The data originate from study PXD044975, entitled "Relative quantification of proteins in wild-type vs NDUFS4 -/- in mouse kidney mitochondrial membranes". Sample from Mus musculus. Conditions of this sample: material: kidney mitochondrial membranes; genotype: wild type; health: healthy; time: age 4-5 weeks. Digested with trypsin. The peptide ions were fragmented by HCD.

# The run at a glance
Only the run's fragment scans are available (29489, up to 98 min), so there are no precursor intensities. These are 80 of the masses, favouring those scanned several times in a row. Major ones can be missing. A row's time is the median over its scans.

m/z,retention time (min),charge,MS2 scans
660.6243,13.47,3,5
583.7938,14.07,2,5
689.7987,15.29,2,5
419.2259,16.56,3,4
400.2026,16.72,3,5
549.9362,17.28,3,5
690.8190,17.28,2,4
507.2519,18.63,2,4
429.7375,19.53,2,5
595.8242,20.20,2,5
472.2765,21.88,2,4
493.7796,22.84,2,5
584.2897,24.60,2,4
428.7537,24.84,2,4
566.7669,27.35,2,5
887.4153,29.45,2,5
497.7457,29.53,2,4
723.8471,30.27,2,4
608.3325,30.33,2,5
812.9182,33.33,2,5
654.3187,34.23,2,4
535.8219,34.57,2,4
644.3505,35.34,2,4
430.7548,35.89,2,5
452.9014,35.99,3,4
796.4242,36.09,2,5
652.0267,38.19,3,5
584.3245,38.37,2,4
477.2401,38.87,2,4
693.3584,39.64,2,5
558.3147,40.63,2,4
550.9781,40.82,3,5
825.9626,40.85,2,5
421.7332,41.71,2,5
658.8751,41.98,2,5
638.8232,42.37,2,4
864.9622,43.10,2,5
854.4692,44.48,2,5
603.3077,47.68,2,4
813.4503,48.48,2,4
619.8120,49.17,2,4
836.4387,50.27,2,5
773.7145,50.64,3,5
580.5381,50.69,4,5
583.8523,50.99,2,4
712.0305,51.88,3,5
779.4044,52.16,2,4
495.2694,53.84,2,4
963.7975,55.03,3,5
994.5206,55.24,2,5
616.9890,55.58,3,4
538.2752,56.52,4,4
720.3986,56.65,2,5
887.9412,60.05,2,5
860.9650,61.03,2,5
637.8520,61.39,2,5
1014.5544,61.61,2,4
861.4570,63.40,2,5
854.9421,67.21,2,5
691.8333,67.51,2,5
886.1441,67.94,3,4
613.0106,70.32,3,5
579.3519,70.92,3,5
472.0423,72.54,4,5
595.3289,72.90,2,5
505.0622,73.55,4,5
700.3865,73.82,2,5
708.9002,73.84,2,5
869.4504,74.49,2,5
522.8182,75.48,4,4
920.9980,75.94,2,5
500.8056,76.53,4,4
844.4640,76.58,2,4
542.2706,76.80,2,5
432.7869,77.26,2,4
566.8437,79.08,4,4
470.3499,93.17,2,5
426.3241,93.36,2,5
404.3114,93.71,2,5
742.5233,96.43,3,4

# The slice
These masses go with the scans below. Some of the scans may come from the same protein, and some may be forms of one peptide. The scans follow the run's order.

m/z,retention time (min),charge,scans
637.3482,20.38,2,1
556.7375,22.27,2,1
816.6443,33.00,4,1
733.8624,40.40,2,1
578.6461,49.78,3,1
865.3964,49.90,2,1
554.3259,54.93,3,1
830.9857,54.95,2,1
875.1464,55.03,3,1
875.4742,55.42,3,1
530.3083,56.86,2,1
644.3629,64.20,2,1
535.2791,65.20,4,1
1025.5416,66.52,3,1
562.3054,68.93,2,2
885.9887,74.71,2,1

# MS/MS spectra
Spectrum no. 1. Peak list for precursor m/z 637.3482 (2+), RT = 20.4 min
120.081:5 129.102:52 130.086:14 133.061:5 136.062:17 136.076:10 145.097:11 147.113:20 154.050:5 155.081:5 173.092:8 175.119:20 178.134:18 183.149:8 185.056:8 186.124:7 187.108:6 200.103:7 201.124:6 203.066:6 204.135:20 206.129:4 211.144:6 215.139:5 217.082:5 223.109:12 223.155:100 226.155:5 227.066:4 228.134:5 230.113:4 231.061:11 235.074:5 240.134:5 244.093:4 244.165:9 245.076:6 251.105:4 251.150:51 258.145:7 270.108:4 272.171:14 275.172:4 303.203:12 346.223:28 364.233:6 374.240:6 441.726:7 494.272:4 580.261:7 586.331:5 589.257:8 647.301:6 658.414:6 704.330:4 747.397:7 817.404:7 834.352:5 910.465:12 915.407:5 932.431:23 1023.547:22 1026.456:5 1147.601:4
Peak identities: 147.113 = y1 | 204.135 = y2 | 303.203 = y3 | 374.240 = y4 | 747.397 = y8 | 910.465 = y9 | 1023.547 = y10 | 251.150 = b2 | 364.233 = b3 | 129.102 = y1-H2O | 130.086 = y1-NH3 | 186.124 = y2-H2O | 187.108 = y2-NH3 | 346.223 = b3-H2O | 441.726 = b8-H2O^2+ | 223.155 = a2 | 145.097 = internal-TA-CO | 155.081 = internal-TA-H2O | 173.092 = internal-TA | 228.134 = internal-AVG | 136.076 = immonium Y
Candidate: HILYTGNTAVGK (0.99)

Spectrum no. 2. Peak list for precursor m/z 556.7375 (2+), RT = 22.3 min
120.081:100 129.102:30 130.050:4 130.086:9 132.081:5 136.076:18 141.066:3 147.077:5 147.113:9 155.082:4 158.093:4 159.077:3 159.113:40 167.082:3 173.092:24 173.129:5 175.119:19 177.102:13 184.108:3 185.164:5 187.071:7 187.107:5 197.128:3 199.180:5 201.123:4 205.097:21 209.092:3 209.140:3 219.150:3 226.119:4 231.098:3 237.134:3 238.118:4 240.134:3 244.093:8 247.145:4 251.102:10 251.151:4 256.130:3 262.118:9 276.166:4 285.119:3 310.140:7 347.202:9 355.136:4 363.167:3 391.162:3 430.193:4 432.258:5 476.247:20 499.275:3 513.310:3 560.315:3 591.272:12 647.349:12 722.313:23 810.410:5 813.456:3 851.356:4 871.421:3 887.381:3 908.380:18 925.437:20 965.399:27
Peak identities: 175.119 = y1 | 276.166 = y2 | 347.202 = y3 | 476.247 = y4 | 591.272 = y5 | 722.313 = y6 | 851.356 = y7 | 908.380 = y8 | 965.399 = y9 | 205.097 = b2 | 262.118 = b3 | 391.162 = b4 | 158.093 = y1-NH3 | 177.102 = a2 | 363.167 = a4 | 155.082 = internal-AT-H2O | 159.077 = internal-GE-CO | 173.092 = internal-AT | 187.071 = internal-GE | 244.093 = internal-GGE | 120.081 = immonium F
Candidate: FGGEMDEATR (0.99)

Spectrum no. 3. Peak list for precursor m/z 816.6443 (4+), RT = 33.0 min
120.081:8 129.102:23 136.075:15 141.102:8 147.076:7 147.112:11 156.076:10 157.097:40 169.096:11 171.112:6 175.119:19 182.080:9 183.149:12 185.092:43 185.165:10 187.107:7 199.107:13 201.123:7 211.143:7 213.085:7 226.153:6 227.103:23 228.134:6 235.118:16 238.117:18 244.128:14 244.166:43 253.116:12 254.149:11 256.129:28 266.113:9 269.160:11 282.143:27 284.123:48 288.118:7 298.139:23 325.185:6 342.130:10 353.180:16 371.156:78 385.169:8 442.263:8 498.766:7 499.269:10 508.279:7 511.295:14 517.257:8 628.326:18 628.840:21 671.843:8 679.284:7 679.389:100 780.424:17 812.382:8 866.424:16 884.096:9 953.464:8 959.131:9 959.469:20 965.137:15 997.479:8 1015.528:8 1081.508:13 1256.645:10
Peak identities: 175.119 = y1 | 511.295 = y5 | 679.389 = y7 | 780.424 = y8 | 628.326 = y13^2+ | 671.843 = y14^2+ | 965.137 = y29^3+ | 185.092 = b2 | 256.129 = b3 | 371.156 = b4 | 498.766 = y10-H2O^2+ | 499.269 = y10-NH3^2+ | 238.117 = b3-H2O | 157.097 = a2 | 228.134 = a3 | 812.382 = precursor-NH3^4+ | 141.102 = internal-PA-CO | 169.096 = internal-PA | 171.112 = internal-TP-CO | 199.107 = internal-TP | 201.123 = internal-LS | 213.085 = internal-DP | 227.103 = internal-PE | 235.118 = internal-PH | 284.123 = internal-PAD | 288.118 = internal-EAS | 298.139 = internal-PEA | 342.130 = internal-DPE | 385.169 = internal-PEAS
Candidate: SPADPEASGTTELSHEQALSPGSPHTPAPPAAR (0.90)

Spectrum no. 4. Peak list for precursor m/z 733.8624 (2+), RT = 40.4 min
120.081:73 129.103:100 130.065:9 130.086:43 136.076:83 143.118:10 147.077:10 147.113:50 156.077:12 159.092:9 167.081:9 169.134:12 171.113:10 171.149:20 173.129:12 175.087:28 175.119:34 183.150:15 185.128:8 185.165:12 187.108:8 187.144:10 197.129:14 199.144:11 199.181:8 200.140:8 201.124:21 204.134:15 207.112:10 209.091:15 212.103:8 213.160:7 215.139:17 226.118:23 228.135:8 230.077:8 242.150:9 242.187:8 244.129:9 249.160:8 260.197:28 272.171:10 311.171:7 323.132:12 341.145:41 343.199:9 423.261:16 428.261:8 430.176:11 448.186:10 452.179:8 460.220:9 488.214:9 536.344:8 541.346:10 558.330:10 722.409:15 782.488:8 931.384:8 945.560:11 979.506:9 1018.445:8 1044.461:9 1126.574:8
Peak identities: 147.113 = y1 | 260.197 = y2 | 423.261 = y3 | 536.344 = y4 | 722.409 = y6 | 979.506 = y8 | 1126.574 = y9 | 226.118 = b2 | 341.145 = b3 | 488.214 = b4 | 931.384 = b8 | 1044.461 = b9 | 129.103 = y1-H2O | 130.086 = y1-NH3 | 242.187 = y2-H2O | 209.091 = b2-NH3 | 323.132 = b3-H2O | 460.220 = a4 | 120.081 = immonium F | 136.076 = immonium Y
Candidate: KN[Ammonia-loss]DFEQGELYLK (0.75)

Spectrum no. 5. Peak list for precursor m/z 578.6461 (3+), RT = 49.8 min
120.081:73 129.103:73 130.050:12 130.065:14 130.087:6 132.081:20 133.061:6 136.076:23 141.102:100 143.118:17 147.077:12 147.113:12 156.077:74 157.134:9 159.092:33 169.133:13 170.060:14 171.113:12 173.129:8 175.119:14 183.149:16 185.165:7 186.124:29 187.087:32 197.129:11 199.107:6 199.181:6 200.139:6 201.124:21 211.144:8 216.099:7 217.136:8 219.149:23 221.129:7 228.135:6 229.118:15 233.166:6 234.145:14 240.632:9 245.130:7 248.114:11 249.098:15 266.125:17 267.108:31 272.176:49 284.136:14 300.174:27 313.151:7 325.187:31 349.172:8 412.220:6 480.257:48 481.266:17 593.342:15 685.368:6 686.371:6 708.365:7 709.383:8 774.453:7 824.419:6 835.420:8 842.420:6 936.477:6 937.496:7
Peak identities: 156.077 = y1 | 284.136 = y2 | 480.257 = y4 | 240.632 = y4^2+ | 593.342 = y5 | 708.365 = y6 | 936.477 = y8 | 300.174 = b2 | 685.368 = b6 | 266.125 = y2-H2O | 267.108 = y2-NH3 | 272.176 = a2 | 325.187 = internal-PVQ | 159.092 = immonium W
Candidate: LWEAGKLDLDLPVQH (0.98)

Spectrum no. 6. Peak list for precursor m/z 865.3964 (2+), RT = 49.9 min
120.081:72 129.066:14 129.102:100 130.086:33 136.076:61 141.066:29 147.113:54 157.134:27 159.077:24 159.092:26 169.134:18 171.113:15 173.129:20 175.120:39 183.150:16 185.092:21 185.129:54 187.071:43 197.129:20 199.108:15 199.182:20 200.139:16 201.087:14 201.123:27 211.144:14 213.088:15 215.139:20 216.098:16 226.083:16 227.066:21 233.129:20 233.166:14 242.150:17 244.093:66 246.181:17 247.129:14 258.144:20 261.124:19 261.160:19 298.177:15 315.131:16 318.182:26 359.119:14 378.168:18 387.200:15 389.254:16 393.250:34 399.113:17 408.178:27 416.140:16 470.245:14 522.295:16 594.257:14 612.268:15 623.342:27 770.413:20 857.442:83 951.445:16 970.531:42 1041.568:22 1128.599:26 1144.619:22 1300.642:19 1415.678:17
Peak identities: 147.113 = y1 | 246.181 = y2 | 393.250 = y3 | 522.295 = y4 | 623.342 = y5 | 770.413 = y6 | 857.442 = y7 | 970.531 = y8 | 1041.568 = y9 | 1128.599 = y10 | 1300.642 = y12 | 1415.678 = y13 | 187.071 = b2 | 315.131 = b3 | 129.102 = y1-H2O | 130.086 = y1-NH3 | 159.077 = a2 | 359.119 = internal-DQD | 378.168 = internal-FTE | 416.140 = internal-DQDG | 120.081 = immonium F
Candidate: ADQDGDSAISFTEFVK (0.99)

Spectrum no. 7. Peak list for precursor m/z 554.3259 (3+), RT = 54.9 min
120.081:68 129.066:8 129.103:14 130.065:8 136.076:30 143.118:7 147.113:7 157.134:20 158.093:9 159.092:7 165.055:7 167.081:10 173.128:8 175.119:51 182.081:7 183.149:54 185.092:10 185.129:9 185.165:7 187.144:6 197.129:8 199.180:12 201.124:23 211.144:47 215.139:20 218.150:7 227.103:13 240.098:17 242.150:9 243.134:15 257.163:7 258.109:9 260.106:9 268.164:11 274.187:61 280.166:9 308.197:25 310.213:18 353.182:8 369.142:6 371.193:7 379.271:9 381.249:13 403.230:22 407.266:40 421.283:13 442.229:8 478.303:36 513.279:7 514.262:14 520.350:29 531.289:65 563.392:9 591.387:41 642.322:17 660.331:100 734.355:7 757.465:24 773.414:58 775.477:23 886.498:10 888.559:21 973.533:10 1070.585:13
Peak identities: 175.119 = y1 | 274.187 = y2 | 403.230 = y3 | 531.289 = y4 | 660.331 = y5 | 773.414 = y6 | 886.498 = y7 | 973.533 = y8 | 1070.585 = y9 | 211.144 = b2 | 308.197 = b3 | 421.283 = b4 | 520.350 = b5 | 591.387 = b6 | 775.477 = b8 | 888.559 = b9 | 158.093 = y1-NH3 | 257.163 = y2-NH3 | 513.279 = y4-H2O | 514.262 = y4-NH3 | 642.322 = y5-H2O | 757.465 = b8-H2O | 183.149 = a2 | 563.392 = a6 | 167.081 = internal-PS-H2O | 173.128 = internal-SL-CO | 185.092 = internal-PS | 201.124 = internal-SL | 215.139 = internal-LE-CO | 240.098 = internal-EQ-H2O | 243.134 = internal-LE | 258.109 = internal-EQ | 268.164 = internal-VAP | 310.213 = internal-PLV | 353.182 = internal-LEQ-H2O | 371.193 = internal-LEQ | 381.249 = internal-PLVA | 407.266 = internal-PPLV | 478.303 = internal-PPLVA
Candidate: LPPLVAPSLLEQEVR (0.98)

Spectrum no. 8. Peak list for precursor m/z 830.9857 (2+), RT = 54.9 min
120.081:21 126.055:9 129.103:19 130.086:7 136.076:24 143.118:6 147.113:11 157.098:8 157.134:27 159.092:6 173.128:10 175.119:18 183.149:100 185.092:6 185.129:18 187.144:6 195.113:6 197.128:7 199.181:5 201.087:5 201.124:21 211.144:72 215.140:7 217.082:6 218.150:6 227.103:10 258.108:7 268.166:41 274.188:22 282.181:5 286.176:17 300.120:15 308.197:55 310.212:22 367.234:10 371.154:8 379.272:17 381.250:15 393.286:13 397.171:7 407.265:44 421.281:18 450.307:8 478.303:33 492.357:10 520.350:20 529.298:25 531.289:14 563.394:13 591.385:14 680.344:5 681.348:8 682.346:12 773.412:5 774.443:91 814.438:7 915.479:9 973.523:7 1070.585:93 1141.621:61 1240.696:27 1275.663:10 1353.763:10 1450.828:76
Same neutral mass as scan 7, at another charge and at about the same time. Shared peaks include that scan's b5, b6, y1, y2, y4, y6, y8 and y9.
Peak identities: 175.119 = y1 | 274.188 = y2 | 531.289 = y4 | 773.412 = y6 | 973.523 = y8 | 1070.585 = y9 | 1141.621 = y10 | 1240.696 = y11 | 1353.763 = y12 | 1450.828 = y13 | 774.443 = y14^2+ | 211.144 = b2 | 308.197 = b3 | 421.281 = b4 | 520.350 = b5 | 591.385 = b6 | 183.149 = a2 | 393.286 = a4 | 492.357 = a5 | 563.394 = a6 | 157.098 = internal-PS-CO | 173.128 = internal-SL-CO | 185.092 = internal-PS | 195.113 = internal-PP | 201.124 = internal-SL | 258.108 = internal-EQ | 268.166 = internal-VAP | 310.212 = internal-PLV | 381.250 = internal-PLVA | 407.265 = internal-PPLV | 478.303 = internal-PPLVA
Candidate: LPPLVAPSLLEQEVR (0.99)

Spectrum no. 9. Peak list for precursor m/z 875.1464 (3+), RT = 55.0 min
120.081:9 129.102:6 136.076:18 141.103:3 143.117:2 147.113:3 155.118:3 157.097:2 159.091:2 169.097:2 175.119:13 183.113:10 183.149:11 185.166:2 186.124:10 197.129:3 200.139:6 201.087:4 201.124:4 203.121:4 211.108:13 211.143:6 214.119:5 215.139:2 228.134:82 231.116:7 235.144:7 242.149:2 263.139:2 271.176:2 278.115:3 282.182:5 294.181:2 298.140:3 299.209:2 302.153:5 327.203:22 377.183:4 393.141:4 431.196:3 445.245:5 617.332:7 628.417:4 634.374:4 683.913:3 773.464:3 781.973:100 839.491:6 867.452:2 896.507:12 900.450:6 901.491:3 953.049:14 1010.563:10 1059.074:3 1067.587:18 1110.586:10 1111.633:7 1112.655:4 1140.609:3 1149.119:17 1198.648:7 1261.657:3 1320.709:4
Peak identities: 175.119 = y1 | 628.417 = y5 | 634.374 = y11^2+ | 683.913 = y12^2+ | 781.973 = y14^2+ | 839.491 = y15^2+ | 896.507 = y16^2+ | 953.049 = y17^2+ | 1010.563 = y18^2+ | 1067.587 = y19^2+ | 1149.119 = y20^2+ | 1198.648 = y21^2+ | 228.134 = b2 | 327.203 = b3 | 271.176 = y2-NH3 | 773.464 = y14-NH3^2+ | 1059.074 = y19-NH3^2+ | 1140.609 = y20-NH3^2+ | 211.108 = b2-NH3 | 200.139 = a2 | 299.209 = a3 | 183.149 = internal-PL-CO | 186.124 = internal-NV-CO | 197.129 = internal-PV | 211.143 = internal-PL | 214.119 = internal-NV | 235.144 = internal-VY-CO | 263.139 = internal-VY | 278.115 = internal-YN | 377.183 = internal-NVY | 393.141 = internal-YND | 136.076 = immonium Y
Candidate: INVYNDLNDPVVRPLGSENLLLR (0.99)

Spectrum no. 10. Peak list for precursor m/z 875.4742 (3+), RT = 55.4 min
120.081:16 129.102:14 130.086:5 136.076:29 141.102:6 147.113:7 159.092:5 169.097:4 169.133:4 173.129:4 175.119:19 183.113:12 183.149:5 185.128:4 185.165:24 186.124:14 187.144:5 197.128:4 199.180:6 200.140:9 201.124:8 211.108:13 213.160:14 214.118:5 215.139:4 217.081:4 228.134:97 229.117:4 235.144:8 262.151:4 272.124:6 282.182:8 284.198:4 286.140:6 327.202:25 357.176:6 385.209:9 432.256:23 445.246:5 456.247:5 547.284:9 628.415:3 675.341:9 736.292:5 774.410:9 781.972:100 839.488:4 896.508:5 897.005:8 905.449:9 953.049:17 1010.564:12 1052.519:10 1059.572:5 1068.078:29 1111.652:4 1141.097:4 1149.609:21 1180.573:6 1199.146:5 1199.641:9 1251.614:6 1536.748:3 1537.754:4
Compared with scan 9, this peptide measures about 0.98 Da heavier. Shared peaks include scan 9's b3, y1, y5, y14^2+, y15^2+, y16^2+, y17^2+ and y18^2+. Moved by the same mass, divided by the ion's charge: that scan's y19^2+ to 1068.078, y20^2+ to 1149.609, y21^2+ to 1199.146.
Peak identities: 175.119 = y1 | 628.415 = y5 | 1111.652 = y10 | 781.972 = y14^2+ | 839.488 = y15^2+ | 896.508 = y16^2+ | 953.049 = y17^2+ | 1010.564 = y18^2+ | 1068.078 = y19^2+ | 1149.609 = y20^2+ | 1199.146 = y21^2+ | 228.134 = b2 | 327.202 = b3 | 1059.572 = y19-NH3^2+ | 1141.097 = y20-NH3^2+ | 211.108 = b2-NH3 | 200.140 = a2 | 169.133 = internal-PV-CO | 186.124 = internal-NV-CO | 197.128 = internal-PV | 201.124 = internal-DL-CO | 214.118 = internal-NV | 217.081 = internal-SE | 229.117 = internal-DL | 357.176 = internal-ENL | 136.076 = immonium Y | 897.005 = y16^2+ isotope | 1199.641 = y21^2+ isotope
Candidate: INVYN[Deamidated]DLNDPVVRPLGSENLLLR (0.99)

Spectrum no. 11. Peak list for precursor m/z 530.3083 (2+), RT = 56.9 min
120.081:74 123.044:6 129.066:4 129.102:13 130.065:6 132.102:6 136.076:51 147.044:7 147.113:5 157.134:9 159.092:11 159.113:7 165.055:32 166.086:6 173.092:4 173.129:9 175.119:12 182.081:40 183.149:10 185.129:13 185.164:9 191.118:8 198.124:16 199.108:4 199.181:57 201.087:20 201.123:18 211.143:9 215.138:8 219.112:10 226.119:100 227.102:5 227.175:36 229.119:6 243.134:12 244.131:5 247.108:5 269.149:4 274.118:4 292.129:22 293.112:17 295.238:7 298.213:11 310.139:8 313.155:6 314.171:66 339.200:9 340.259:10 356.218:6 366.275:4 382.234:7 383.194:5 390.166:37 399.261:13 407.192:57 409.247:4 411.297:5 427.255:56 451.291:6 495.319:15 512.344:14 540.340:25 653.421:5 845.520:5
Peak identities: 182.081 = y1 | 310.139 = y2 | 407.192 = y3 | 227.175 = b2 | 298.213 = b3 | 427.255 = b4 | 540.340 = b5 | 653.421 = b6 | 292.129 = y2-H2O | 293.112 = y2-NH3 | 390.166 = y3-NH3 | 409.247 = b4-H2O | 199.181 = a2 | 399.261 = a4 | 512.344 = a5 | 314.171 = internal-LAE | 339.200 = internal-LPQ | 356.218 = internal-ELL | 136.076 = immonium Y
Candidate: ILAELLPQY (0.99)

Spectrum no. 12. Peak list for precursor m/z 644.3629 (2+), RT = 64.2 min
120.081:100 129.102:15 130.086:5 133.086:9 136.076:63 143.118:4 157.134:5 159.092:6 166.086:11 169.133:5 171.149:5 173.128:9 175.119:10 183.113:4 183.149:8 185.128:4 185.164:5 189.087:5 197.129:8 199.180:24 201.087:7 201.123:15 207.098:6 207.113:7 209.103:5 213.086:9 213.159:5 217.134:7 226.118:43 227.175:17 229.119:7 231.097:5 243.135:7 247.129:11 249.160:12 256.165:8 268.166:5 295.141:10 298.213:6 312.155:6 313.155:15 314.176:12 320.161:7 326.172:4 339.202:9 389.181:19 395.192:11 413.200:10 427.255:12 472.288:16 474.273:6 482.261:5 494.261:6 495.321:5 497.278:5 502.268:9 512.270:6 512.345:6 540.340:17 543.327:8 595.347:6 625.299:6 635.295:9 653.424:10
Compared with scan 11, the neutral mass is about 228.11 Da heavier. Recurring here: scan 11's b2, b3, b4, b5 and b6.
Peak identities: 247.129 = y2 | 227.175 = b2 | 298.213 = b3 | 427.255 = b4 | 540.340 = b5 | 653.424 = b6 | 229.119 = y2-H2O | 199.180 = a2 | 512.345 = a5 | 339.202 = internal-LPQ | 389.181 = internal-PQY | 502.268 = internal-LPQY | 136.076 = immonium Y
Candidate: ILAELLPQYLD (0.85)

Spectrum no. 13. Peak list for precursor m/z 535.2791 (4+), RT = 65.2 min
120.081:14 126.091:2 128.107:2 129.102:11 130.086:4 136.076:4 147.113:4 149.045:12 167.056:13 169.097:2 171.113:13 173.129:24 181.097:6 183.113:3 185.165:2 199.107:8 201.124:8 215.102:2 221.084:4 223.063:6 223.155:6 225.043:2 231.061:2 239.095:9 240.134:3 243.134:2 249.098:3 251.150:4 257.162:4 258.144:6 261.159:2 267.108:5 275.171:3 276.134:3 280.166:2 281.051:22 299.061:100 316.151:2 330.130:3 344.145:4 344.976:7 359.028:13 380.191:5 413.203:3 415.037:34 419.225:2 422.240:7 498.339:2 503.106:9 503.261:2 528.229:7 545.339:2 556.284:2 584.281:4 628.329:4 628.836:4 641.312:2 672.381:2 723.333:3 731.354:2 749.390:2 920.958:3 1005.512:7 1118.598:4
Peak identities: 147.113 = y1 | 275.171 = y2 | 422.240 = y3 | 672.381 = y5 | 1005.512 = y8 | 503.261 = y8^2+ | 1118.598 = y9 | 628.329 = y10^2+ | 419.225 = y10^3+ | 749.390 = y12^2+ | 920.958 = y15^2+ | 199.107 = b2 | 413.203 = b4 | 528.229 = b5 | 641.312 = b6 | 129.102 = y1-H2O | 130.086 = y1-NH3 | 257.162 = y2-H2O | 258.144 = y2-NH3 | 181.097 = b2-H2O | 280.166 = b3-H2O | 171.113 = a2 | 316.151 = internal-TVD | 330.130 = internal-VDD | 344.145 = internal-DDI | 380.191 = internal-LEH | 120.081 = immonium F | 628.836 = y10^2+ isotope
Candidate: PTVDDILEHIGEFHLFQK (0.99)

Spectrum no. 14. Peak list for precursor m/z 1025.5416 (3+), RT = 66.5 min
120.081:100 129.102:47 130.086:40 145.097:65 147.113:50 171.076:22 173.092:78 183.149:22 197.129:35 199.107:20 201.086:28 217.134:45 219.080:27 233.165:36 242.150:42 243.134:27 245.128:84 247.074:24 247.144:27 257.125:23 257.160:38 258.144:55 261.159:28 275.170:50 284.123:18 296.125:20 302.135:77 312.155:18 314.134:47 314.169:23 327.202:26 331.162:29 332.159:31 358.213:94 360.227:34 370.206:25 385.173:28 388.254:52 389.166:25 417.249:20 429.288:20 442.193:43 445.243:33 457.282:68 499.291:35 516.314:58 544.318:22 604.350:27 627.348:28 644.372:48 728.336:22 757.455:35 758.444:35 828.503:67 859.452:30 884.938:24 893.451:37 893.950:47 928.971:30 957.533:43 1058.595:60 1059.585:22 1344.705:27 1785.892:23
Peak identities: 147.113 = y1 | 275.170 = y2 | 388.254 = y3 | 516.314 = y4 | 644.372 = y5 | 757.455 = y6 | 828.503 = y7 | 957.533 = y8 | 1058.595 = y9 | 1344.705 = y12 | 1785.892 = y16 | 893.451 = y16^2+ | 928.971 = y17^2+ | 173.092 = b2 | 302.135 = b3 | 859.452 = b8 | 129.102 = y1-H2O | 130.086 = y1-NH3 | 257.160 = y2-H2O | 258.144 = y2-NH3 | 499.291 = y4-NH3 | 627.348 = y5-NH3 | 884.938 = y16-NH3^2+ | 284.123 = b3-H2O | 145.097 = a2 | 199.107 = internal-PT | 201.086 = internal-AE | 217.134 = internal-PF-CO | 233.165 = internal-FI-CO | 242.150 = internal-LQ | 243.134 = internal-EL | 245.128 = internal-PF | 247.144 = internal-VF | 257.125 = internal-QQ | 261.159 = internal-FI | 296.125 = internal-PTD-H2O | 314.134 = internal-PTD | 314.169 = internal-AEL | 331.162 = internal-TQT | 332.159 = internal-SPF | 358.213 = internal-PFI | 360.227 = internal-FIV | 370.206 = internal-LQQ | 385.173 = internal-APTD | 442.193 = internal-PTDQ | 445.243 = internal-LSPF | 457.282 = internal-PFIV | 604.350 = internal-PFIVF | 120.081 = immonium F | 893.950 = y16^2+ isotope
Candidate: TAELSPFIVFIAPTDQGTQTEALQQLQK (0.99)

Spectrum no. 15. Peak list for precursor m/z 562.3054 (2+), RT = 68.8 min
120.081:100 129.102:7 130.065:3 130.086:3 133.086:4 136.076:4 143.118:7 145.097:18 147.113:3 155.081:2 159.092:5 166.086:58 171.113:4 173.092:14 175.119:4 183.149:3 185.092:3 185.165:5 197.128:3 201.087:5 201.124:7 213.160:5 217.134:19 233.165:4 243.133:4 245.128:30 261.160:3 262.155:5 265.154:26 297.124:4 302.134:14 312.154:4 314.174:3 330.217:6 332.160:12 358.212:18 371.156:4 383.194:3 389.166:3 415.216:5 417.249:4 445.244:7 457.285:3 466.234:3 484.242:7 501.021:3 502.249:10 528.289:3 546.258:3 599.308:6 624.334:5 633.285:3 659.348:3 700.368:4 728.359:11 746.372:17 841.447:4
Peak identities: 166.086 = y1 | 265.154 = y2 | 173.092 = b2 | 302.134 = b3 | 415.216 = b4 | 502.249 = b5 | 599.308 = b6 | 746.372 = b7 | 155.081 = b2-H2O | 484.242 = b5-H2O | 728.359 = b7-H2O | 841.447 = b8-H2O | 145.097 = a2 | 185.092 = internal-SP | 185.165 = internal-IV-CO | 201.087 = internal-AE | 201.124 = internal-LS | 213.160 = internal-IV | 217.134 = internal-PF-CO | 233.165 = internal-FI-CO | 243.133 = internal-EL | 245.128 = internal-PF | 261.160 = internal-FI | 314.174 = internal-AEL | 332.160 = internal-SPF | 358.212 = internal-PFI | 445.244 = internal-LSPF | 120.081 = immonium F
Candidate: TAELSPFIVF (0.99)

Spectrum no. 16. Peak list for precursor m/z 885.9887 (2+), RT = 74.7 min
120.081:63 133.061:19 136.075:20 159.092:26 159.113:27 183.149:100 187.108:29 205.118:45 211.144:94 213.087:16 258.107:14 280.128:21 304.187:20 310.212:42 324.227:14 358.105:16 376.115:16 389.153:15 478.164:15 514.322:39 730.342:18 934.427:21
Peak identities: 205.118 = y2 | 304.187 = y3 | 514.322 = y5 | 730.342 = b6 | 934.427 = b8 | 187.108 = y2-H2O | 310.212 = internal-PIV | 324.227 = internal-PIL | 120.081 = immonium F
Candidate: VMQEEIFGPILPIVSV (0.90)

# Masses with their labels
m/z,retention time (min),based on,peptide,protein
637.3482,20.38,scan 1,HILYTGNTAVGK,Aldh3a2
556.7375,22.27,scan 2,FGGEMDEATR,Aldh3a2
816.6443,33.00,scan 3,SPADPEASGTTELSHEQALSPGSPHTPAPPAAR,Lactb
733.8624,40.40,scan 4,KN[Ammonia-loss]DFEQGELYLK (uncertain),"Lactb, if the peptide is right"
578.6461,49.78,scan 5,LWEAGKLDLDLPVQH,Lactb
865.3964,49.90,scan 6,ADQDGDSAISFTEFVK,Chp1
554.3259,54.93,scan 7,LPPLVAPSLLEQEVR,Misp3
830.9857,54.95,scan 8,LPPLVAPSLLEQEVR,Misp3
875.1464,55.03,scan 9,INVYNDLNDPVVRPLGSENLLLR,Atp11a
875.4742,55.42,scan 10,INVYN[Deamidated]DLNDPVVRPLGSENLLLR,Atp11a
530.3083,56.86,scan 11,ILAELLPQY,Aldh3a2
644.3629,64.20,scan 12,ILAELLPQYLD,Aldh3a2
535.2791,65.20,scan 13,PTVDDILEHIGEFHLFQK,Slc22a2
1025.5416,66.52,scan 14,TAELSPFIVFIAPTDQGTQTEALQQLQK,Mpp1
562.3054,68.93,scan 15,TAELSPFIVF,Mpp1
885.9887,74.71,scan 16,VMQEEIFGPILPIVSV,Aldh3a2

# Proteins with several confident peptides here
- Scans 1, 2, 11, 12 and 16: 5 peptides of Aldehyde dehydrogenase family 3 member A2 (Aldh3a2, P47740). These scans cover residues 146-156, 180-191, 302-311 and 327-342 of its 484 residues.
- Scans 3 and 5: 2 peptides of Serine beta-lactamase-like protein LACTB, mitochondrial (Lactb, Q9EP89). These scans cover residues 68-100 and 175-189 of its 551 residues. Scan 4 may belong here too.
- Scans 14 and 15: 2 peptides of 55 kDa erythrocyte membrane protein (Mpp1, P70290). These scans cover residues 390-417 of its 466 residues.